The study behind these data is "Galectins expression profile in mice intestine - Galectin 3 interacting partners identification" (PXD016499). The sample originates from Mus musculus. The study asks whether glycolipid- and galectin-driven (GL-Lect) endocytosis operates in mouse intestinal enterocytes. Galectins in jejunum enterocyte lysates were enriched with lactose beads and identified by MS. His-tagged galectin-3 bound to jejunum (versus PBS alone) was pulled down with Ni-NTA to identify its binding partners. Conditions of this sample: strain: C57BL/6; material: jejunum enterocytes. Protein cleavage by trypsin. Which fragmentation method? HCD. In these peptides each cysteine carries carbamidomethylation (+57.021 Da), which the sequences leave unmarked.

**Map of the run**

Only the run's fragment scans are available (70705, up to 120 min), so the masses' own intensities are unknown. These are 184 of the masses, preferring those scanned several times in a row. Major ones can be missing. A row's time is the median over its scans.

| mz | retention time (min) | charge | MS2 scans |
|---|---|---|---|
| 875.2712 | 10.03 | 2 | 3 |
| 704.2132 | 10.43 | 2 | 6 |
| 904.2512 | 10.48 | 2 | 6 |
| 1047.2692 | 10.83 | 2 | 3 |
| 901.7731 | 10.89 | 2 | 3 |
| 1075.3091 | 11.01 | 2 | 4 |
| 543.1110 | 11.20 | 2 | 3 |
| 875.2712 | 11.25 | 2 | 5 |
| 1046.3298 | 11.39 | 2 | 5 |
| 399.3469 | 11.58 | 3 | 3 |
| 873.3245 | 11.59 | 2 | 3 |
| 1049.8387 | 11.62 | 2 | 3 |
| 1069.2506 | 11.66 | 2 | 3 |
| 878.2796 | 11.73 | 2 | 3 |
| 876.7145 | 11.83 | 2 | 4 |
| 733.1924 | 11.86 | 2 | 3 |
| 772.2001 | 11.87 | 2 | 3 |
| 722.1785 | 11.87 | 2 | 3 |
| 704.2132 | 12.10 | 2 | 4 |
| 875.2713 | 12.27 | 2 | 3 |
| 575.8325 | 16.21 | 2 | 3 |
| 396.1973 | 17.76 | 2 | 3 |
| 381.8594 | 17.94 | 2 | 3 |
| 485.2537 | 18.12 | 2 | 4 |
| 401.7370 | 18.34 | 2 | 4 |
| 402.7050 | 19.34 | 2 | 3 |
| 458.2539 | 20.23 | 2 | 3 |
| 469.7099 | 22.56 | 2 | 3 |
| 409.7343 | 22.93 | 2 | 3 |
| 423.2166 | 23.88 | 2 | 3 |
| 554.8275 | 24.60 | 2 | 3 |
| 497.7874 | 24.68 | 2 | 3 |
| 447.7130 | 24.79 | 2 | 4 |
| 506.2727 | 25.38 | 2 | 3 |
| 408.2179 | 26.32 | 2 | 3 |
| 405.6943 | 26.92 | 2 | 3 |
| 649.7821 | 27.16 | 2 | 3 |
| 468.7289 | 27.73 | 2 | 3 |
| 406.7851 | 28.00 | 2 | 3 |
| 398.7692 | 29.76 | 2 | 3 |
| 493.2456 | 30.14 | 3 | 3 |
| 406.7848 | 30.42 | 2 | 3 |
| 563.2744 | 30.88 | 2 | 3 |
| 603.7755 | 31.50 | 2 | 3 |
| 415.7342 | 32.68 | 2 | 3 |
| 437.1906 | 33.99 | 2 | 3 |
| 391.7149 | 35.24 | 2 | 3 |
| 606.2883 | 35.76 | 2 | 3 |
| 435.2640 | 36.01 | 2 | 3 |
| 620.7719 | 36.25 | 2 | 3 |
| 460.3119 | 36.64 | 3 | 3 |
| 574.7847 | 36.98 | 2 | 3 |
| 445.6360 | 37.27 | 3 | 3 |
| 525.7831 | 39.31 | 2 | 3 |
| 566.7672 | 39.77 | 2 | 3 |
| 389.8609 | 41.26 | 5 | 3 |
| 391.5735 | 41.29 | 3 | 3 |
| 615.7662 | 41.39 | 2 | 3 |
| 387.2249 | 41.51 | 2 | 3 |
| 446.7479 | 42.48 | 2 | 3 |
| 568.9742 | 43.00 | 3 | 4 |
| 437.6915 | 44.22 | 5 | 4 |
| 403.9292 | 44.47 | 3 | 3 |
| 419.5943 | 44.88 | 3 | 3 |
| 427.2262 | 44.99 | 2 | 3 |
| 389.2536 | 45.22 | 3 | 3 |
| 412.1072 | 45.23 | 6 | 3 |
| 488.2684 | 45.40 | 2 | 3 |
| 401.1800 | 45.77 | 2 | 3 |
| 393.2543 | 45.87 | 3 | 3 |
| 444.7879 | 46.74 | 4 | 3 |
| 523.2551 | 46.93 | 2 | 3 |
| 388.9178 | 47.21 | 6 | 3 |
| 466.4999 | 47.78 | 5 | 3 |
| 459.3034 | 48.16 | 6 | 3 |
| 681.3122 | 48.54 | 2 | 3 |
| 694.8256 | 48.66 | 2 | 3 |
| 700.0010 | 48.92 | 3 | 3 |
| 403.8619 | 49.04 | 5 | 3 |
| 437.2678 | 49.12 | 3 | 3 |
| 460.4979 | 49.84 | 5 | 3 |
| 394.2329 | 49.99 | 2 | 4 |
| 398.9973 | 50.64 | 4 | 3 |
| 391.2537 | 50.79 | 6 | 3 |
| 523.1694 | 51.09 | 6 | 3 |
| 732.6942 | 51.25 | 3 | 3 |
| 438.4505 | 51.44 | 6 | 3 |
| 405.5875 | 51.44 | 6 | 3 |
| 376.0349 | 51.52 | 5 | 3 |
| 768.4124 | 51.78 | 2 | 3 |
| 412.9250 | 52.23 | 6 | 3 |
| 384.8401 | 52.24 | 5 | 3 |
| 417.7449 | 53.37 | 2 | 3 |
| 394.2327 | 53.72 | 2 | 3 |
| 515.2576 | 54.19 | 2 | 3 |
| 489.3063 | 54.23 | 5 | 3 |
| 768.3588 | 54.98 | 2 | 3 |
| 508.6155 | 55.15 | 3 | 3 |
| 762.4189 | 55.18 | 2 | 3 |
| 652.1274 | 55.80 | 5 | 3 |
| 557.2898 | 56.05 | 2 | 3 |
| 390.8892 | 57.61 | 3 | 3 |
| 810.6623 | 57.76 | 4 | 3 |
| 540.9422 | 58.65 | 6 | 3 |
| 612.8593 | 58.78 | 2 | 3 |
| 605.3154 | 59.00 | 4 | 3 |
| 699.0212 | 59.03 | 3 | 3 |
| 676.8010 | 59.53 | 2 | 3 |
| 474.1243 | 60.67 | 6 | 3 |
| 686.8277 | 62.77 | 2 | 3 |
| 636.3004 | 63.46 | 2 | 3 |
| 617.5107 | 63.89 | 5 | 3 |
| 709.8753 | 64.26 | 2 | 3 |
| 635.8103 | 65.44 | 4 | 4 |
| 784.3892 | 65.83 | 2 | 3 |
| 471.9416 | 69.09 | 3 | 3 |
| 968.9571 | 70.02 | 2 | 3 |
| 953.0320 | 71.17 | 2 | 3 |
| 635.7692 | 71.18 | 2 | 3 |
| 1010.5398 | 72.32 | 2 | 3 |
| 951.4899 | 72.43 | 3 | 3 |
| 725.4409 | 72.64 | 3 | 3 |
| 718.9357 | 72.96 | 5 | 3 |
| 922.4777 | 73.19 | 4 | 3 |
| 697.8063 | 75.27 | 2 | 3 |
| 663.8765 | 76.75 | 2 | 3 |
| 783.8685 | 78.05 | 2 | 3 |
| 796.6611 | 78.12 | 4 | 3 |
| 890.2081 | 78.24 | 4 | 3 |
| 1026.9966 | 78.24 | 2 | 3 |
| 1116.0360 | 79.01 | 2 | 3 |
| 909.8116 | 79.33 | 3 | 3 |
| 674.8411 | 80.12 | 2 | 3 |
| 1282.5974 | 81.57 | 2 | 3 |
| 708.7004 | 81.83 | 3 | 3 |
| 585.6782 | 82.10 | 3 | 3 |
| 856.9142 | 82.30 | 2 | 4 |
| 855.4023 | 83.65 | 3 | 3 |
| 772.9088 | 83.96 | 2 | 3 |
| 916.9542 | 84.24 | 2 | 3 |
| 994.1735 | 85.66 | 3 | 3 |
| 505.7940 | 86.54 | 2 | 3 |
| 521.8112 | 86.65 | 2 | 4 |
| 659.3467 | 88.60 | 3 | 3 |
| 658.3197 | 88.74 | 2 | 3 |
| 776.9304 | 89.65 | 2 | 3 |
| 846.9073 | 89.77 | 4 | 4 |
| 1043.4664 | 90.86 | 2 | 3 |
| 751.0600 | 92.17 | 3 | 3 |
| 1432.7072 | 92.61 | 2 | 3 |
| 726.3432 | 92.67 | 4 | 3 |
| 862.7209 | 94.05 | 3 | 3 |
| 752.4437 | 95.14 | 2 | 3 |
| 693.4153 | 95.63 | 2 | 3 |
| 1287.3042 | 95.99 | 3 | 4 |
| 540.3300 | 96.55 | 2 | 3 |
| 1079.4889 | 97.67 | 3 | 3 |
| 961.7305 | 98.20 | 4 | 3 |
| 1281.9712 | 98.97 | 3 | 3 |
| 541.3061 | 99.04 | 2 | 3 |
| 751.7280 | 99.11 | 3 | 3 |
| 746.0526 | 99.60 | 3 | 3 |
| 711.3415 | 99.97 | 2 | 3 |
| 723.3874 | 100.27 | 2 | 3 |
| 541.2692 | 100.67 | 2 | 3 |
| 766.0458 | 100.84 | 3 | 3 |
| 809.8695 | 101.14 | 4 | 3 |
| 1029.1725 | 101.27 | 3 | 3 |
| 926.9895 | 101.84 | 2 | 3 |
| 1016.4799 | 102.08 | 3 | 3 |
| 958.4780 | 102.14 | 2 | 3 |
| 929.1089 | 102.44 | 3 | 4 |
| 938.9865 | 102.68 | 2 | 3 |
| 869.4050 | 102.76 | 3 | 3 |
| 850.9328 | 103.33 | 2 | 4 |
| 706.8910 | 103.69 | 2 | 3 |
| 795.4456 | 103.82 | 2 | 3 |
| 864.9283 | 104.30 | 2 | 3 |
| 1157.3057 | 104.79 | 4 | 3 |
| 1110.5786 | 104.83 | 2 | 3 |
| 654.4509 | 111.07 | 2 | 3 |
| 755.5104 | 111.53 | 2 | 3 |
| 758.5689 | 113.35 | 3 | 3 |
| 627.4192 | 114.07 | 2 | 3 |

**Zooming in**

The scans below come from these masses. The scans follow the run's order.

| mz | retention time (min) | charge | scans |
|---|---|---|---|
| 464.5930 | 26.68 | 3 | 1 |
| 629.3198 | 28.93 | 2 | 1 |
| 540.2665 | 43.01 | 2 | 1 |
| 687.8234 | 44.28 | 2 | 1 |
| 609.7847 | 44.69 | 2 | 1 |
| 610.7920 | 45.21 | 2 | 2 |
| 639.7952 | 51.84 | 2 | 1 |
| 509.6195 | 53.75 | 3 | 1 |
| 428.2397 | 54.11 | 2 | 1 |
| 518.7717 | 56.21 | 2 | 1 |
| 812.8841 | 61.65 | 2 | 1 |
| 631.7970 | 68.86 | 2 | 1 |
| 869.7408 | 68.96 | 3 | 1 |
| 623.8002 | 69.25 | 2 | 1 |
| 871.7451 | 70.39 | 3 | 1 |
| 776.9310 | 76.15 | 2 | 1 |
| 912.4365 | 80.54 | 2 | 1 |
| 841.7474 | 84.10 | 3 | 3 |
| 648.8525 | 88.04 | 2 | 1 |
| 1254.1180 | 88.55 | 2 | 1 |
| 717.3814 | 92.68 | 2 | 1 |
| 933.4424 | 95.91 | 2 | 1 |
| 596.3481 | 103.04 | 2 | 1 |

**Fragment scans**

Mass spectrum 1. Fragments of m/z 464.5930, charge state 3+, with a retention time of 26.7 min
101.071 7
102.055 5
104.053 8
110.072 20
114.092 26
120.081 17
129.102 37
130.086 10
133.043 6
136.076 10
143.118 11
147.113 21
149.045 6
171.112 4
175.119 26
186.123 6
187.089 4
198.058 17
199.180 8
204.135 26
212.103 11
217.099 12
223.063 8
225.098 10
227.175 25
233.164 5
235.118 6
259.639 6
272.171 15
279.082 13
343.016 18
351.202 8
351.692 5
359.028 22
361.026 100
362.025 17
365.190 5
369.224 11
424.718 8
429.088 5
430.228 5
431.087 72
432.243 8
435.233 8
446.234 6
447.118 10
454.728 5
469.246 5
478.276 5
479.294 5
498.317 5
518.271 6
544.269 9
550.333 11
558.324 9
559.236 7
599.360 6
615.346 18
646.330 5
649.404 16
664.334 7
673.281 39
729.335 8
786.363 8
Best hit: HSPLTQLGPAKDK, probability 90%
Assignments:
y1: 147.113
y5: 558.324
y6: 615.346
b2: 225.098
b4: 435.233
y1-H2O: 129.102
y1-NH3: 130.086
b5-H2O: 518.271
b5-H2O^2: 259.639
b6-H2O: 646.330
imm Q: 101.071
imm H: 110.072

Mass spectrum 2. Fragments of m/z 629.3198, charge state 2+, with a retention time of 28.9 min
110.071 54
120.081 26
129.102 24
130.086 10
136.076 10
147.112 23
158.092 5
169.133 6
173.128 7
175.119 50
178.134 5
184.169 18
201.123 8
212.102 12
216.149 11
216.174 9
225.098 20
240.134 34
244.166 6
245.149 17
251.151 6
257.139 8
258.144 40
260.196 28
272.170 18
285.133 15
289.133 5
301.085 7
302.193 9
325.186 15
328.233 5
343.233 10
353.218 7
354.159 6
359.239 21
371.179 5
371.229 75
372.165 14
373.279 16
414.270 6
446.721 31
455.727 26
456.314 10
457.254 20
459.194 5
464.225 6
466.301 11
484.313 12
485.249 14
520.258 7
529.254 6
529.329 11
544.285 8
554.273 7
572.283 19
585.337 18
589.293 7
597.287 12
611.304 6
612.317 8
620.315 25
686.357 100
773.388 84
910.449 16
Best hit: LSFHSPSAQQR, probability 99%
Assignments:
y1: 175.119
y6: 686.357
y7: 773.388
y8: 910.449
y8^2: 455.727
b2: 201.123
b4: 485.249
b5: 572.283
y1-NH3: 158.092
y8-H2O^2: 446.721
y9-H2O^2: 520.258
b5-H2O: 554.273
a2: 173.128
a4: 457.254
a5: 544.285
precursor-H2O^2: 620.315
HS internal: 225.098
FH-CO internal: 257.139
FH internal: 285.133
SFH internal: 372.165
SFHS internal: 459.194
imm H: 110.071
imm F: 120.081

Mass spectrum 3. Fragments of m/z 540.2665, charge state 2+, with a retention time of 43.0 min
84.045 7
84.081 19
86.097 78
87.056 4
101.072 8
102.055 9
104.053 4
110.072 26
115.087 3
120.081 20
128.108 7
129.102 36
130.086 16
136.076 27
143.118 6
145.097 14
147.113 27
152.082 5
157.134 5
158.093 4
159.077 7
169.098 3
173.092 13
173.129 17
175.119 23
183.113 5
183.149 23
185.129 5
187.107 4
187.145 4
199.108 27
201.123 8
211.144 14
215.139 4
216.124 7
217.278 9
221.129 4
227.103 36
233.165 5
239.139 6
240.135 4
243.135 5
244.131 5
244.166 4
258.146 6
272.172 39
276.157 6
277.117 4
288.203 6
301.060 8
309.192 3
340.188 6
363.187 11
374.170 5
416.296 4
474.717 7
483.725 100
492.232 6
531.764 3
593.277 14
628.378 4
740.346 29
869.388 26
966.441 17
Best hit: LPEFTESEK, probability 99%
Assignments:
y1: 147.113
y2: 276.157
y3: 363.187
y4: 492.232
y5: 593.277
y6: 740.346
y7: 869.388
y8: 966.441
y8^2: 483.725
b2: 211.144
b3: 340.188
y1-H2O: 129.102
y1-NH3: 130.086
y2-H2O: 258.146
y8-H2O^2: 474.717
a2: 183.149
PE-CO internal: 199.108
PE internal: 227.103
EF internal: 277.117
PEF internal: 374.170
imm E-H2O: 84.045
imm K-NH3: 84.081
imm L/I: 86.097
imm E: 102.055
imm F: 120.081

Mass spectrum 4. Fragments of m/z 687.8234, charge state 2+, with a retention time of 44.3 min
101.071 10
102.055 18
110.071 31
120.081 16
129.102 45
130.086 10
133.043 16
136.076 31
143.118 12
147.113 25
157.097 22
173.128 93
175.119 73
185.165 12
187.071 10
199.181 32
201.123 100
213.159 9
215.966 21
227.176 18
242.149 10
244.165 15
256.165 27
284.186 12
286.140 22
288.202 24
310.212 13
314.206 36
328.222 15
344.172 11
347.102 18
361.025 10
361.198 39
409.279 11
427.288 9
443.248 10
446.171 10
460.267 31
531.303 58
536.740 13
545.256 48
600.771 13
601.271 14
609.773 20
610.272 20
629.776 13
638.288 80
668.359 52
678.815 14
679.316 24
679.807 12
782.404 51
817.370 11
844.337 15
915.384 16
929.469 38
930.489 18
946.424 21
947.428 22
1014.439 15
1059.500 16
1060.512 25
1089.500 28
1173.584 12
Best hit: VGECFNHAVWR, probability 99%
Assignments:
y1: 175.119
y2: 361.198
y3: 460.267
y4: 531.303
y5: 668.359
y6: 782.404
y7: 929.469
y8: 1089.500
y8^2: 545.256
y9^2: 609.773
y10^2: 638.288
b2: 157.097
b3: 286.140
b4: 446.171
b7: 844.337
b8: 915.384
b9: 1014.439
b10^2: 600.771
y2-NH3: 344.172
y8-NH3^2: 536.740
y9-NH3^2: 601.271
y10-NH3^2: 629.776
a2: 129.102
precursor-H2O^2: 678.815
precursor-NH3^2: 679.316
GE internal: 187.071
GEC internal: 347.102
imm E: 102.055
imm H: 110.071
imm F: 120.081
imm C(cam): 133.043
y9^2+i: 610.272

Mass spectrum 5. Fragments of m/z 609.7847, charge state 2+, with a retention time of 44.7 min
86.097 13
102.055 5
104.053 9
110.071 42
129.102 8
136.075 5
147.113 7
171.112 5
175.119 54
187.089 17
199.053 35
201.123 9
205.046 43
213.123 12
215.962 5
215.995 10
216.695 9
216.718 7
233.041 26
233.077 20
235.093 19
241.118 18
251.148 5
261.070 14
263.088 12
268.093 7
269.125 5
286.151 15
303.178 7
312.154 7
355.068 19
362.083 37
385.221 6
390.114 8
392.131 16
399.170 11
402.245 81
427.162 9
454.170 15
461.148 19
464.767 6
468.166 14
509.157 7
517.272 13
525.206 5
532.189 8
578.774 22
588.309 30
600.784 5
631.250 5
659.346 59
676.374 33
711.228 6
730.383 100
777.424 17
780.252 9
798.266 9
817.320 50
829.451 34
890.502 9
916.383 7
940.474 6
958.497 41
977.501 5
Best hit: unidentified

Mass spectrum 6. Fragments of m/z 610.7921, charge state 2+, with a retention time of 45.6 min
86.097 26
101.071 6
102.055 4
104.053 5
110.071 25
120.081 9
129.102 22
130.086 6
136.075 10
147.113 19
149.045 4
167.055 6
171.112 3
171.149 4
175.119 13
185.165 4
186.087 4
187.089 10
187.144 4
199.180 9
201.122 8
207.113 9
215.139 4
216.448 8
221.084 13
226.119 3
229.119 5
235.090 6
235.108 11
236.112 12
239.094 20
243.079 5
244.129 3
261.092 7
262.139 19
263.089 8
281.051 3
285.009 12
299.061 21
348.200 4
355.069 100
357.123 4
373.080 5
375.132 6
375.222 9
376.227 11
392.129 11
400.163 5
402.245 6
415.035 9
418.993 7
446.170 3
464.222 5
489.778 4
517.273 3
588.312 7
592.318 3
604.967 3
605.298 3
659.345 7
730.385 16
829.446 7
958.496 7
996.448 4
Best hit: MMEVAAADVQR, probability 99%
Assignments:
y1: 175.119
y3: 402.245
y4: 517.273
y5: 588.312
y6: 659.345
y7: 730.385
y8: 829.446
y9: 958.496
b2: 263.089
b3: 392.129
a2: 235.090
imm Q: 101.071
imm E: 102.055
imm M: 104.053

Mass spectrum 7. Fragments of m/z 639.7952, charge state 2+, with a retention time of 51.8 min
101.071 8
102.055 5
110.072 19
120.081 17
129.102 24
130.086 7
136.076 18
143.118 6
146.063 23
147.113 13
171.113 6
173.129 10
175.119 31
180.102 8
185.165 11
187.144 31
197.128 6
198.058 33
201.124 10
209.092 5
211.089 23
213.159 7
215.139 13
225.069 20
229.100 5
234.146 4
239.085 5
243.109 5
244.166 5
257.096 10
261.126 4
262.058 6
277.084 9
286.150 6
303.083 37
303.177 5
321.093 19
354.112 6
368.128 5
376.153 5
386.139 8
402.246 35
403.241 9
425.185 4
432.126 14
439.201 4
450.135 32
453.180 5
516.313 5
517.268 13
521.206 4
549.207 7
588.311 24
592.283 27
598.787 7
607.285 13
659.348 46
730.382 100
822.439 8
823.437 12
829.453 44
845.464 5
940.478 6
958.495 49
Against scan 6, the neutral mass is about 58.01 Da heavier. The peaks in common include scan 6's y1, y3, y4, y5, y6, y7, y8 and y9. Moved by the same mass: that scan's b2 to 321.093, b3 to 450.135.
Best hit: (+42.01)-MM(+15.99)EVAAADVQR, probability 70%; alternatively (+42.01)-M(+15.99)MEVAAADVQR, probability 10%
Assignments (best match):
y1: 175.119
y2: 303.177
y3: 402.246
y4: 517.268
y5: 588.311
y6: 659.348
y7: 730.382
y8: 829.453
y9: 958.495
b2: 321.093
b3: 450.135
b4: 549.207
y2-NH3: 286.150
y9-H2O: 940.478
b2-CH4SO: 257.096
b2-H2O: 303.083
b3-CH4SO: 386.139
b3-H2O: 432.126
a1: 146.063
a4: 521.206
VA-CO internal: 143.118
VA internal: 171.113
M(+15.99)E internal: 277.084
M(+15.99)EV internal: 376.153
imm Q: 101.071
imm E: 102.055

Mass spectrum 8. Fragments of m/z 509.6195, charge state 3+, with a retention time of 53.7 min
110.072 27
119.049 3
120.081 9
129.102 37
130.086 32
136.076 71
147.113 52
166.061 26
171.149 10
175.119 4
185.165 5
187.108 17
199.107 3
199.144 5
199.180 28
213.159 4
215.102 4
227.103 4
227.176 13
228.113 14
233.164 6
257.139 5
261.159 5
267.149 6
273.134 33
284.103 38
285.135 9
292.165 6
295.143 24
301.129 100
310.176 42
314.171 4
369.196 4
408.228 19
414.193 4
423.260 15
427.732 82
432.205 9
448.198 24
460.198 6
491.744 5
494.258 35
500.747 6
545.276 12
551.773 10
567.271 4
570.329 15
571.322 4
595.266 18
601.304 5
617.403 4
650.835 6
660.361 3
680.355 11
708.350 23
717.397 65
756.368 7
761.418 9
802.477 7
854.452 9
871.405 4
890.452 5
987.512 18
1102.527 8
Best hit: LLVVDPETDERLK, probability 99%
Assignments:
y1: 147.113
y5: 660.361
y6: 761.418
y7: 890.452
y8: 987.512
y8^2: 494.258
y9: 1102.527
y9^2: 551.773
y10^2: 601.304
y11^2: 650.835
b2: 227.176
y1-H2O: 129.102
y1-NH3: 130.086
a2: 199.180
VVD internal: 314.171

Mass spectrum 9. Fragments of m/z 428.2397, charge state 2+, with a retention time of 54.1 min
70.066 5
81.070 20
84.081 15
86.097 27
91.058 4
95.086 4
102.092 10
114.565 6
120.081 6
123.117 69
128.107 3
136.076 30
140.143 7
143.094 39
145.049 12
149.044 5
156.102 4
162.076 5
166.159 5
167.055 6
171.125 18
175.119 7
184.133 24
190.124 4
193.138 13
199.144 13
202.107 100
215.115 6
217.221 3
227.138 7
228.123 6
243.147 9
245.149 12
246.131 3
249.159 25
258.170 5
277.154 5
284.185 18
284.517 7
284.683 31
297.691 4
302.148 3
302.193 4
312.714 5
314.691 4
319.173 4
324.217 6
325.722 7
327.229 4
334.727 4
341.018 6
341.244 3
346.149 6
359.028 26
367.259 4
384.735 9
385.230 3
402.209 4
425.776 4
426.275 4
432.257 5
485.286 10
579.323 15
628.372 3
Best hit: YIFLSGR, probability 98%
Assignments:
y1: 175.119
y3: 319.173
y4: 432.257
y5: 579.323
b2: 277.154
y2-NH3: 215.115
y3-NH3: 302.148
a2: 249.159
imm L/I: 86.097
imm F: 120.081
imm Y: 136.076

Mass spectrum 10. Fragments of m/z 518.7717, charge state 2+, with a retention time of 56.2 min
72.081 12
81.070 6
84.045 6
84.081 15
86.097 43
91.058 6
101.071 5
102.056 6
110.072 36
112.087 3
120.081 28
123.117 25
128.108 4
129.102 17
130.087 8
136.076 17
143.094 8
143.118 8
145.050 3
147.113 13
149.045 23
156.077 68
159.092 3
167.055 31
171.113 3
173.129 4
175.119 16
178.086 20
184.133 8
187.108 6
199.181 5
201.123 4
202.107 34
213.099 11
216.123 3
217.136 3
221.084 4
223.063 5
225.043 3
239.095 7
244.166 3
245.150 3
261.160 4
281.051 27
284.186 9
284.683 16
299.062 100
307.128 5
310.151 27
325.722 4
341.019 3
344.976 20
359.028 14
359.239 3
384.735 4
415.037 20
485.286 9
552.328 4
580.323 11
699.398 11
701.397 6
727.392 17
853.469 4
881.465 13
Best hit: RFYLFPGH, probability 98%
Assignments:
y1: 156.077
y2: 213.099
y3: 310.151
b4: 580.323
b5: 727.392
b7: 881.465
a4: 552.328
a5: 699.398
a7: 853.469
imm L/I: 86.097
imm H: 110.072
imm R-NH3: 112.087
imm F: 120.081
imm Y: 136.076

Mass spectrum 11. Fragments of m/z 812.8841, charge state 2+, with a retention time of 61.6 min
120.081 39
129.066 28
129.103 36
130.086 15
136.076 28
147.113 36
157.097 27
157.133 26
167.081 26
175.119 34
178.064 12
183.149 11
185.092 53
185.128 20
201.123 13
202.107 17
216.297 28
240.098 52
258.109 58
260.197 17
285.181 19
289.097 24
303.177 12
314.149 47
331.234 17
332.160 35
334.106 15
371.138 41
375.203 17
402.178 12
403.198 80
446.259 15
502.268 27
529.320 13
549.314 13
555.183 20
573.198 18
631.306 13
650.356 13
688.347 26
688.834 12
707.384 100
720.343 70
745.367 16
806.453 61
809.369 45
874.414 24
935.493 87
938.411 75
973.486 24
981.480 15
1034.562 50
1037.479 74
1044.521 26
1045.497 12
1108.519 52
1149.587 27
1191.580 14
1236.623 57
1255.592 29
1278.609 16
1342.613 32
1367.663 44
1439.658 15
Best hit: EQMSDVEVGTFVQR, probability 99%
Assignments:
y1: 175.119
y2: 303.177
y4: 549.314
y5: 650.356
y6: 707.384
y7: 806.453
y8: 935.493
y9: 1034.562
y10: 1149.587
y11: 1236.623
y12: 1367.663
b2: 258.109
b2-H2O: 240.098
b3-H2O: 371.138
b5-H2O: 573.198
MSD internal: 334.106
FVQ internal: 375.203
imm F: 120.081

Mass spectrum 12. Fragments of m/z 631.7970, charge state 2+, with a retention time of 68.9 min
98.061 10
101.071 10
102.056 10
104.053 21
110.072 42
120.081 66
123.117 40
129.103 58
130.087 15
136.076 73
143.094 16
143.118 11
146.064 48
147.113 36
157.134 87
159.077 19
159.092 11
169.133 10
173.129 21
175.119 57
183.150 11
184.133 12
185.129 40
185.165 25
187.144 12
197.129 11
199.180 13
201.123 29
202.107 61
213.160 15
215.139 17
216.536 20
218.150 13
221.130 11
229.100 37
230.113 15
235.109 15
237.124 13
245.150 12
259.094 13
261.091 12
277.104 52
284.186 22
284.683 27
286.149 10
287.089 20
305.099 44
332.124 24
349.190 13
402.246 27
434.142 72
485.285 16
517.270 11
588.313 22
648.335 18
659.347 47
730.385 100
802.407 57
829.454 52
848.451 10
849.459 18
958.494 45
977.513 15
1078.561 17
Compared with scan 6, the neutral mass is about 42.01 Da heavier. The peaks in common include scan 6's y1, y3, y4, y5, y6, y7, y8 and y9. Moved by the same mass: that scan's b2 to 305.099, b3 to 434.142.
Best hit: (+42.01)-MMEVAAADVQR, probability 85%
Assignments:
y1: 175.119
y3: 402.246
y4: 517.270
y5: 588.313
y6: 659.347
y7: 730.385
y8: 829.454
y9: 958.494
b2: 305.099
b3: 434.142
y2-NH3: 286.149
b2-H2O: 287.089
a1: 146.064
a2: 277.104
imm Q: 101.071
imm E: 102.056
imm M: 104.053

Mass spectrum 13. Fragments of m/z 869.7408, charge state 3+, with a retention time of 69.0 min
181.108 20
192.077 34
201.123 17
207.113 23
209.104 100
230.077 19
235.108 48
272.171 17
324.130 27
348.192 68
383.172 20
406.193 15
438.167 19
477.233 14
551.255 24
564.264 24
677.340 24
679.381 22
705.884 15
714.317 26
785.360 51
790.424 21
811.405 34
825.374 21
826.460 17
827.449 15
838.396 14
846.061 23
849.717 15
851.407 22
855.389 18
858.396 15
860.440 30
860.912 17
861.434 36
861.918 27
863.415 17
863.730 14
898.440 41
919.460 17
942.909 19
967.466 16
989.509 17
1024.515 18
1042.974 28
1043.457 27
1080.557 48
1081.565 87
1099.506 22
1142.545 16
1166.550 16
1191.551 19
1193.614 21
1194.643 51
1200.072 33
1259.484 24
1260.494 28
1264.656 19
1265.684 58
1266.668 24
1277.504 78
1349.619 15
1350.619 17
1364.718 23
Best hit: AHDGGIYAISWSPDSTHLLSASGDK with a sodium ion in place of a proton (+21.982 Da) (unlocalised), probability 90%
Assignments:
y4: 406.193
y5: 477.233
y6: 564.264
y7: 677.340
y8: 790.424
y13: 1349.619
y16^2: 855.389
y22^2: 1142.545
y23^2: 1200.072
y24^3: 846.061
b2: 209.104
b3: 324.130
b5: 438.167
b6: 551.255
b7: 714.317
b8: 785.360
b9: 898.440
y23-NH3^2: 1191.551
b10-H2O: 967.466
a2: 181.108
precursor-H2O^3: 863.730
DGG internal: 230.077
IYA internal: 348.192
y13+i: 1350.619

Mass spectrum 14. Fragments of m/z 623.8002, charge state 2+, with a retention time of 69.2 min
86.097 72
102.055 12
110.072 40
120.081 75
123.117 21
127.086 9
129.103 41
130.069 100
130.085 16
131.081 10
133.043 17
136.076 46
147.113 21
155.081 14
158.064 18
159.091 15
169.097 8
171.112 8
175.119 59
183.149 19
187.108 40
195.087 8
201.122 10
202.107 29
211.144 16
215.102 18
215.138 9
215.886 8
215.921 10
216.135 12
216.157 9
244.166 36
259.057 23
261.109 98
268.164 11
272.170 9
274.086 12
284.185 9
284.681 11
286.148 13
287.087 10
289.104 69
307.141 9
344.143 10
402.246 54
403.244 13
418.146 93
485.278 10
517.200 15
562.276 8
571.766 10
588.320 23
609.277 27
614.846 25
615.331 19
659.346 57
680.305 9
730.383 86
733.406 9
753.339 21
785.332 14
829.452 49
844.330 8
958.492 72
Relative to scan 6, this peptide measures about 26.02 Da heavier. The peaks in common include scan 6's y1, y3, y6, y7, y8 and y9. Shifted by that mass: that scan's b2 to 289.104, b3 to 418.146.
Best hit: (+26.02)-MMEVAAADVQR, probability 85%
Assignments:
y1: 175.119
y3: 402.246
y6: 659.346
y7: 730.383
y8: 829.452
y9: 958.492
b1: 158.064
b2: 289.104
b3: 418.146
y2-NH3: 286.148
a1: 130.069
a2: 261.109
VA internal: 171.112
DV-CO internal: 187.108
DV internal: 215.102
imm E: 102.055

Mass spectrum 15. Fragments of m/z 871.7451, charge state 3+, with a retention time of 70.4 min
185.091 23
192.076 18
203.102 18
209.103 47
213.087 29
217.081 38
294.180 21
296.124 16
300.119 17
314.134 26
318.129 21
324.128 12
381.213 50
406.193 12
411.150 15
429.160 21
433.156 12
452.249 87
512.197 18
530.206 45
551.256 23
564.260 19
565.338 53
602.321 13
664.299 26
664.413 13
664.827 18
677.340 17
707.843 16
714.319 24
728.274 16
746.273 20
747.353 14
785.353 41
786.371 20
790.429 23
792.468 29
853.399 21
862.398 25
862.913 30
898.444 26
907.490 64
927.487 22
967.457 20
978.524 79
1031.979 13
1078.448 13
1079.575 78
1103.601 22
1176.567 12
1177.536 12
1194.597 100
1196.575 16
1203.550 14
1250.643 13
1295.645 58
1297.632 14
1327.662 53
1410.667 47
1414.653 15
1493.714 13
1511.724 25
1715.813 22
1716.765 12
Best hit: AHDGGIYAIS(+27.99)WSPDSTHLLSASGDK, probability 50%; alternatively AHDGGIYAISWS(+27.99)PDSTHLLSASGDK, probability 30%
Assignments (best match):
y4: 406.193
y6: 564.260
y7: 677.340
y8: 790.429
y9: 927.487
y13: 1327.662
y14: 1414.653
y14^2: 707.843
y16: 1715.813
y19^2: 1031.979
b2: 209.103
b3: 324.128
b6: 551.256
b7: 714.319
b8: 785.353
b9: 898.444
b23^2: 1176.567
SPD internal: 300.119

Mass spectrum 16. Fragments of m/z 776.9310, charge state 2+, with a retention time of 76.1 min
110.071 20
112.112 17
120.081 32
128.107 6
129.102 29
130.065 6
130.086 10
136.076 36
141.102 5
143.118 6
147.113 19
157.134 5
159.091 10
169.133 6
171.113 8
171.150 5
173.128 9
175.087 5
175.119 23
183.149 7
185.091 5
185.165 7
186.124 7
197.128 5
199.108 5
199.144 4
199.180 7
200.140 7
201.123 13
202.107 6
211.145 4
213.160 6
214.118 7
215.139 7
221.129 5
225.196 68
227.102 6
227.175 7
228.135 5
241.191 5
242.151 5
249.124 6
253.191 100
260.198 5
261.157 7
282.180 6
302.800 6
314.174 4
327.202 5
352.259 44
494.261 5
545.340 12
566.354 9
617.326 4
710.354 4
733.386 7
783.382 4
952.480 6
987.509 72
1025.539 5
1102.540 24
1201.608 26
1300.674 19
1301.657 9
Against scan 8, the neutral mass is about 26.01 Da heavier. The peaks in common include scan 8's y1, y8, y8^2 and y9. Moved by the same mass: that scan's b2 to 253.191.
Best hit: (+26.02)-LLVVDPETDERLK, probability 85%
Assignments:
y1: 147.113
y2: 260.198
y4: 545.340
y8: 987.509
y8^2: 494.261
y9: 1102.540
y10: 1201.608
y11: 1300.674
b2: 253.191
b3: 352.259
b5: 566.354
y1-H2O: 129.102
y1-NH3: 130.086
a1: 112.112
a2: 225.196
VV-CO internal: 171.150
LV-CO internal: 185.165
PE-CO internal: 199.108
VV internal: 199.144
LV internal: 213.160
PE internal: 227.102
VVD internal: 314.174

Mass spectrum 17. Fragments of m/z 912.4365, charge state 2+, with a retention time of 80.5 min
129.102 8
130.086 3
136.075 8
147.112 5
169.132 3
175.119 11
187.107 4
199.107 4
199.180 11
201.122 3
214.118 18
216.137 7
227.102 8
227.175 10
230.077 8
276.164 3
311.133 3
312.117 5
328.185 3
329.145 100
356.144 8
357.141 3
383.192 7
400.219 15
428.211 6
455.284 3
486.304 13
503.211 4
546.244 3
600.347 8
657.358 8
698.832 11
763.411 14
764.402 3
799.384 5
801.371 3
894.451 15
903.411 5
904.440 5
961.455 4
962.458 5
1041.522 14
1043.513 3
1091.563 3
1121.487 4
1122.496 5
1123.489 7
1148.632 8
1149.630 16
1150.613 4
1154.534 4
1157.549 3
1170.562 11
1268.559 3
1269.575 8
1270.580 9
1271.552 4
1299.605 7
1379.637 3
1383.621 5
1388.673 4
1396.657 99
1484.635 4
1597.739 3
Best hit: VNDVPEEFMYNPLTR, probability 99%
Assignments:
y1: 175.119
y2: 276.164
y4: 486.304
y5: 600.347
y6: 763.411
y7: 894.451
y8: 1041.522
y9: 1170.562
y10: 1299.605
y11: 1396.657
y11^2: 698.832
b2: 214.118
b3: 329.145
b4: 428.211
y11-NH3: 1379.637
b3-H2O: 311.133
b3-NH3: 312.117
a4: 400.219
PE-CO internal: 199.107
PE internal: 227.102
ND internal: 230.077
PEE internal: 356.144
PEEF internal: 503.211
imm Y: 136.075

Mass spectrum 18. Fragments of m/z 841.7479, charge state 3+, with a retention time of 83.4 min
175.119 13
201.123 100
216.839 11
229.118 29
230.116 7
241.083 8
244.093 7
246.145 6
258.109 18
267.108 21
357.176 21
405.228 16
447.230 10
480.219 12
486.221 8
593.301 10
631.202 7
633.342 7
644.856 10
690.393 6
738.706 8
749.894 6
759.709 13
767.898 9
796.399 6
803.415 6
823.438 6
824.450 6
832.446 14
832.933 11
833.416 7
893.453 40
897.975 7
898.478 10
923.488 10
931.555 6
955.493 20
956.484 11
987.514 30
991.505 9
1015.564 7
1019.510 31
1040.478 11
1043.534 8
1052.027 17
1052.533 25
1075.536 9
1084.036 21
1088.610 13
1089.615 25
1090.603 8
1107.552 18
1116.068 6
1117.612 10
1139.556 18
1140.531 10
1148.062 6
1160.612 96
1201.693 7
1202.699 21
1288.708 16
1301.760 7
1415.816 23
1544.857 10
Best hit: DIQEGADM(+15.99)LM(+15.99)VKPGLPYLDMVR, probability 99%
Assignments:
y1: 175.119
y3: 405.228
y5: 633.342
y6: 796.399
y7: 893.453
y7^2: 447.230
y10: 1160.612
y11: 1288.708
y11^2: 644.856
y14^2: 824.450
y15^2: 897.975
y16^2: 955.493
y18^2: 1019.510
y19^2: 1084.036
y20^2: 1148.062
b2: 229.118
b3: 357.176
b4: 486.221
y16-CH4SO^2: 923.488
y18-CH4SO^2: 987.514
y19-CH4SO^2: 1052.027
y20-CH4SO^2: 1116.068
y20-NH3^2: 1139.556
a2: 201.123
GAD internal: 244.093
QE internal: 258.109
y15^2+i: 898.478
y19-CH4SO^2+i: 1052.533
Another precursor seems to contribute: HENVIGLLDVFTPAR/2 at m/z 840.96, with b2 267.108, b4 480.219, b5 593.301, y6 690.393, y10 1088.610, y11 1201.693

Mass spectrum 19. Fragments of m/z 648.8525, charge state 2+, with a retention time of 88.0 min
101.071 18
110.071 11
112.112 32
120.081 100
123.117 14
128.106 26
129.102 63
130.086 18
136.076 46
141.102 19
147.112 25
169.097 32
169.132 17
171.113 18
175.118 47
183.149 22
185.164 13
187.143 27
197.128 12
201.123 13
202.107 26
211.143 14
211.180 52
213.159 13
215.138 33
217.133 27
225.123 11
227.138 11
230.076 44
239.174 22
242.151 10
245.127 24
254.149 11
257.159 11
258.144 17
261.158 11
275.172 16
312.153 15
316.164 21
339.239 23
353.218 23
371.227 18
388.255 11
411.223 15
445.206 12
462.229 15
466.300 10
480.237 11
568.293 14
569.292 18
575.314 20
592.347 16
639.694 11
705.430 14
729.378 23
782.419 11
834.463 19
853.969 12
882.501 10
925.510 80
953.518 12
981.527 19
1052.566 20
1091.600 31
Best hit: FPAFELGFLQK, probability 99%
Assignments:
y1: 147.112
y2: 275.172
y3: 388.255
y5: 592.347
y6: 705.430
y6^2: 353.218
y7: 834.463
y8: 981.527
y9: 1052.566
y10^2: 575.314
b2: 245.127
b3: 316.164
y1-H2O: 129.102
y1-NH3: 130.086
y2-H2O: 257.159
y2-NH3: 258.144
y3-NH3: 371.227
a2: 217.133
PAFE internal: 445.206
imm Q: 101.071
imm F: 120.081

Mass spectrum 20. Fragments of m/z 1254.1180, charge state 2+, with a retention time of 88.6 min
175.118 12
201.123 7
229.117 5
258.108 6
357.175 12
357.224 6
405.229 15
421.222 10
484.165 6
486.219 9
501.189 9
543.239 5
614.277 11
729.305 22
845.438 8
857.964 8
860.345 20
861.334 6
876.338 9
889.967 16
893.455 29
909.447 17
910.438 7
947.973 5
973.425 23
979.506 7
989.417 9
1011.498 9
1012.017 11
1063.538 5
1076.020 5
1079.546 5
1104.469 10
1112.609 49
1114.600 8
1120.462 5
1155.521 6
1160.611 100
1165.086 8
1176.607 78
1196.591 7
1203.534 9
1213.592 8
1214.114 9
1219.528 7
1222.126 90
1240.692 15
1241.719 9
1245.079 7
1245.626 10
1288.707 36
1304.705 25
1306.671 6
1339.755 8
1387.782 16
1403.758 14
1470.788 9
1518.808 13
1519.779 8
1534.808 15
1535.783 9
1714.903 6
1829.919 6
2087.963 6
Against scan 18, this peptide measures about 16.00 Da lighter. Shared peaks include scan 18's b2, b3, b4 and y1. Shifted by that mass, divided by the ion's charge: that scan's y15^2 to 889.967, y19^2 to 1076.020.
Best hit: DIQEGADMLMVKPGLPYLDM(+15.99)VR, probability 50%; alternatively DIQEGADM(+15.99)LMVKPGLPYLDMVR, probability 25%; alternatively DIQEGADMLM(+15.99)VKPGLPYLDMVR, probability 20%
Assignments (best match):
y1: 175.118
y3: 421.222
y7: 909.447
y9: 1079.546
y10: 1176.607
y11: 1304.705
y12: 1403.758
y13: 1534.808
y15^2: 889.967
y19^2: 1076.020
y21^2: 1196.591
b2: 229.117
b3: 357.175
b4: 486.219
b5: 543.239
b6: 614.277
b7: 729.305
b8: 860.345
b9: 973.425
b10: 1104.469
b11: 1203.534
y3-CH4SO: 357.224
y10-CH4SO: 1112.609
y11-CH4SO: 1240.692
a2: 201.123
EGA internal: 258.108

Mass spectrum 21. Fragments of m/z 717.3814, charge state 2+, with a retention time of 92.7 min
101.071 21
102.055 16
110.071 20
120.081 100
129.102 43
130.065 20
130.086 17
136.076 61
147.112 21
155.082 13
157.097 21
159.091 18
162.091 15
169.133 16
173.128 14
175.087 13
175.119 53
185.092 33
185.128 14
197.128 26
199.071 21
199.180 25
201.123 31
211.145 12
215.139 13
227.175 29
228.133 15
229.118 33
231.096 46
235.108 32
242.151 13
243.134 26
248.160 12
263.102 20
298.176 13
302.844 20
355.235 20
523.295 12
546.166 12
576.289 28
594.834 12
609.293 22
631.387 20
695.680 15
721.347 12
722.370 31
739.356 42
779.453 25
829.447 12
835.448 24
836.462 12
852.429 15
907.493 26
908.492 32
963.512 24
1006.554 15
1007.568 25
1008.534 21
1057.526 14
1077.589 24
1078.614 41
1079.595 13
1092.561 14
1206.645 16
Best hit: LDLEQLLTMETK, probability 99%
Assignments:
y1: 147.112
y2: 248.160
y5: 609.293
y6: 722.370
y7: 835.448
y8: 963.512
y9: 1092.561
b2: 229.118
y1-H2O: 129.102
y1-NH3: 130.086
b8-H2O: 908.492
a2: 201.123
imm Q: 101.071
imm E: 102.055

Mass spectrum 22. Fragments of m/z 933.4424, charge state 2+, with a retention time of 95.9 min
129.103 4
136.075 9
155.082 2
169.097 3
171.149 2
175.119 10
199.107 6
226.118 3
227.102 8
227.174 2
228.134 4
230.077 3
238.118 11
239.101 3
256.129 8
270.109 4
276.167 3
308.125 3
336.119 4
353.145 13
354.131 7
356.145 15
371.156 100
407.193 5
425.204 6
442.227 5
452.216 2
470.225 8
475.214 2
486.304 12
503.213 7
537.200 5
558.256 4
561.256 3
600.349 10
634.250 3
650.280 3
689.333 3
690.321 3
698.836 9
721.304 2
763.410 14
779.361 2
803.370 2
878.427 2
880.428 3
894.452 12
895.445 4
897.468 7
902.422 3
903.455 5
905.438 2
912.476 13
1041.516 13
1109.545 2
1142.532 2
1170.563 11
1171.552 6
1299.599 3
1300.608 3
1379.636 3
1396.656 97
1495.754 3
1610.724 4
Relative to scan 17, this peptide measures about 42.01 Da heavier. Recurring here: that scan's y5, y6, y7, y8, y9, y10, y11 and y11^2. Shifted by that mass: scan 17's b2 to 256.129, b3 to 371.156, b4 to 470.225.
Best hit: (+42.01)-VNDVPEEFMYNPLTR, probability 75%
Assignments:
y1: 175.119
y2: 276.167
y4: 486.304
y5: 600.349
y6: 763.410
y7: 894.452
y8: 1041.516
y9: 1170.563
y10: 1299.599
y11: 1396.656
y11^2: 698.836
b2: 256.129
b3: 371.156
b4: 470.225
y11-NH3: 1379.636
y11-NH3^2: 690.321
b2-H2O: 238.118
b2-NH3: 239.101
b3-H2O: 353.145
b3-NH3: 354.131
b4-H2O: 452.216
a2: 228.134
a4: 442.227
PE-CO internal: 199.107
PE internal: 227.102
ND internal: 230.077
PEE internal: 356.145
PEEF internal: 503.213
EEFM internal: 537.200
PEEFM internal: 634.250
imm Y: 136.075
y10+i: 1300.608

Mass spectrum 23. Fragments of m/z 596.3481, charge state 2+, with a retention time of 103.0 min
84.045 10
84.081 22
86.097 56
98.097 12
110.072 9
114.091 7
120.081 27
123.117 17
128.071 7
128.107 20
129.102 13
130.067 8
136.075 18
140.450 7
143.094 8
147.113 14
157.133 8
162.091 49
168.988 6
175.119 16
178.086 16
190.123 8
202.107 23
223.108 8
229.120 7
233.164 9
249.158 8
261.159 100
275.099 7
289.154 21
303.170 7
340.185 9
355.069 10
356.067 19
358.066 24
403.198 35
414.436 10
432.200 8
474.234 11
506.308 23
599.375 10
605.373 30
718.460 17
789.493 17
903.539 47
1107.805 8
Best hit: (+26.02)-VYNALVAFIR, probability 80%
Assignments:
y1: 175.119
y4: 506.308
y5: 605.373
y6: 718.460
y7: 789.493
y8: 903.539
b2: 289.154
b3: 403.198
b4: 474.234
a1: 98.097
a2: 261.159
imm L/I: 86.097
imm F: 120.081
imm Y: 136.075

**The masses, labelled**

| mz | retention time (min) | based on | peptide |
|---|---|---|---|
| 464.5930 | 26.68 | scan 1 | HSPLTQLGPAKDK |
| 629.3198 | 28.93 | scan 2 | LSFHSPSAQQR |
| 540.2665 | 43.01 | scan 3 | LPEFTESEK |
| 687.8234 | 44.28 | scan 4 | VGECFNHAVWR |
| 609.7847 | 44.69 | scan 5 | unassigned |
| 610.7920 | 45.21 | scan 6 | MMEVAAADVQR |
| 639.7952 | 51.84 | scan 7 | (+42.01)-MM(+15.99)EVAAADVQR (uncertain) |
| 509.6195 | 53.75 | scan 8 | LLVVDPETDERLK |
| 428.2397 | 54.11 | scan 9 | YIFLSGR |
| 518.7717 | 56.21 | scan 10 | RFYLFPGH |
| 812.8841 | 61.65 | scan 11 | EQMSDVEVGTFVQR |
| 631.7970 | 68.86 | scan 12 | (+42.01)-MMEVAAADVQR |
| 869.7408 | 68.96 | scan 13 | AHDGGIYAISWSPDSTHLLSASGDK with a sodium ion in place of a proton (+21.982 Da) (unlocalised) |
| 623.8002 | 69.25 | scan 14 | (+26.02)-MMEVAAADVQR |
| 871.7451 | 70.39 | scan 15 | AHDGGIYAIS(+27.99)WSPDSTHLLSASGDK (only a guess) |
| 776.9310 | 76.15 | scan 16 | (+26.02)-LLVVDPETDERLK |
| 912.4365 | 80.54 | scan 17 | VNDVPEEFMYNPLTR |
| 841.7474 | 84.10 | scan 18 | DIQEGADM(+15.99)LM(+15.99)VKPGLPYLDMVR |
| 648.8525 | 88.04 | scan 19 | FPAFELGFLQK |
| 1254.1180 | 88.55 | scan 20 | DIQEGADMLMVKPGLPYLDM(+15.99)VR (site uncertain) |
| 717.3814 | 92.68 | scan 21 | LDLEQLLTMETK |
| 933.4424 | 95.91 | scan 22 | (+42.01)-VNDVPEEFMYNPLTR (uncertain) |
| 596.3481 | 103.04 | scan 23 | (+26.02)-VYNALVAFIR (uncertain) |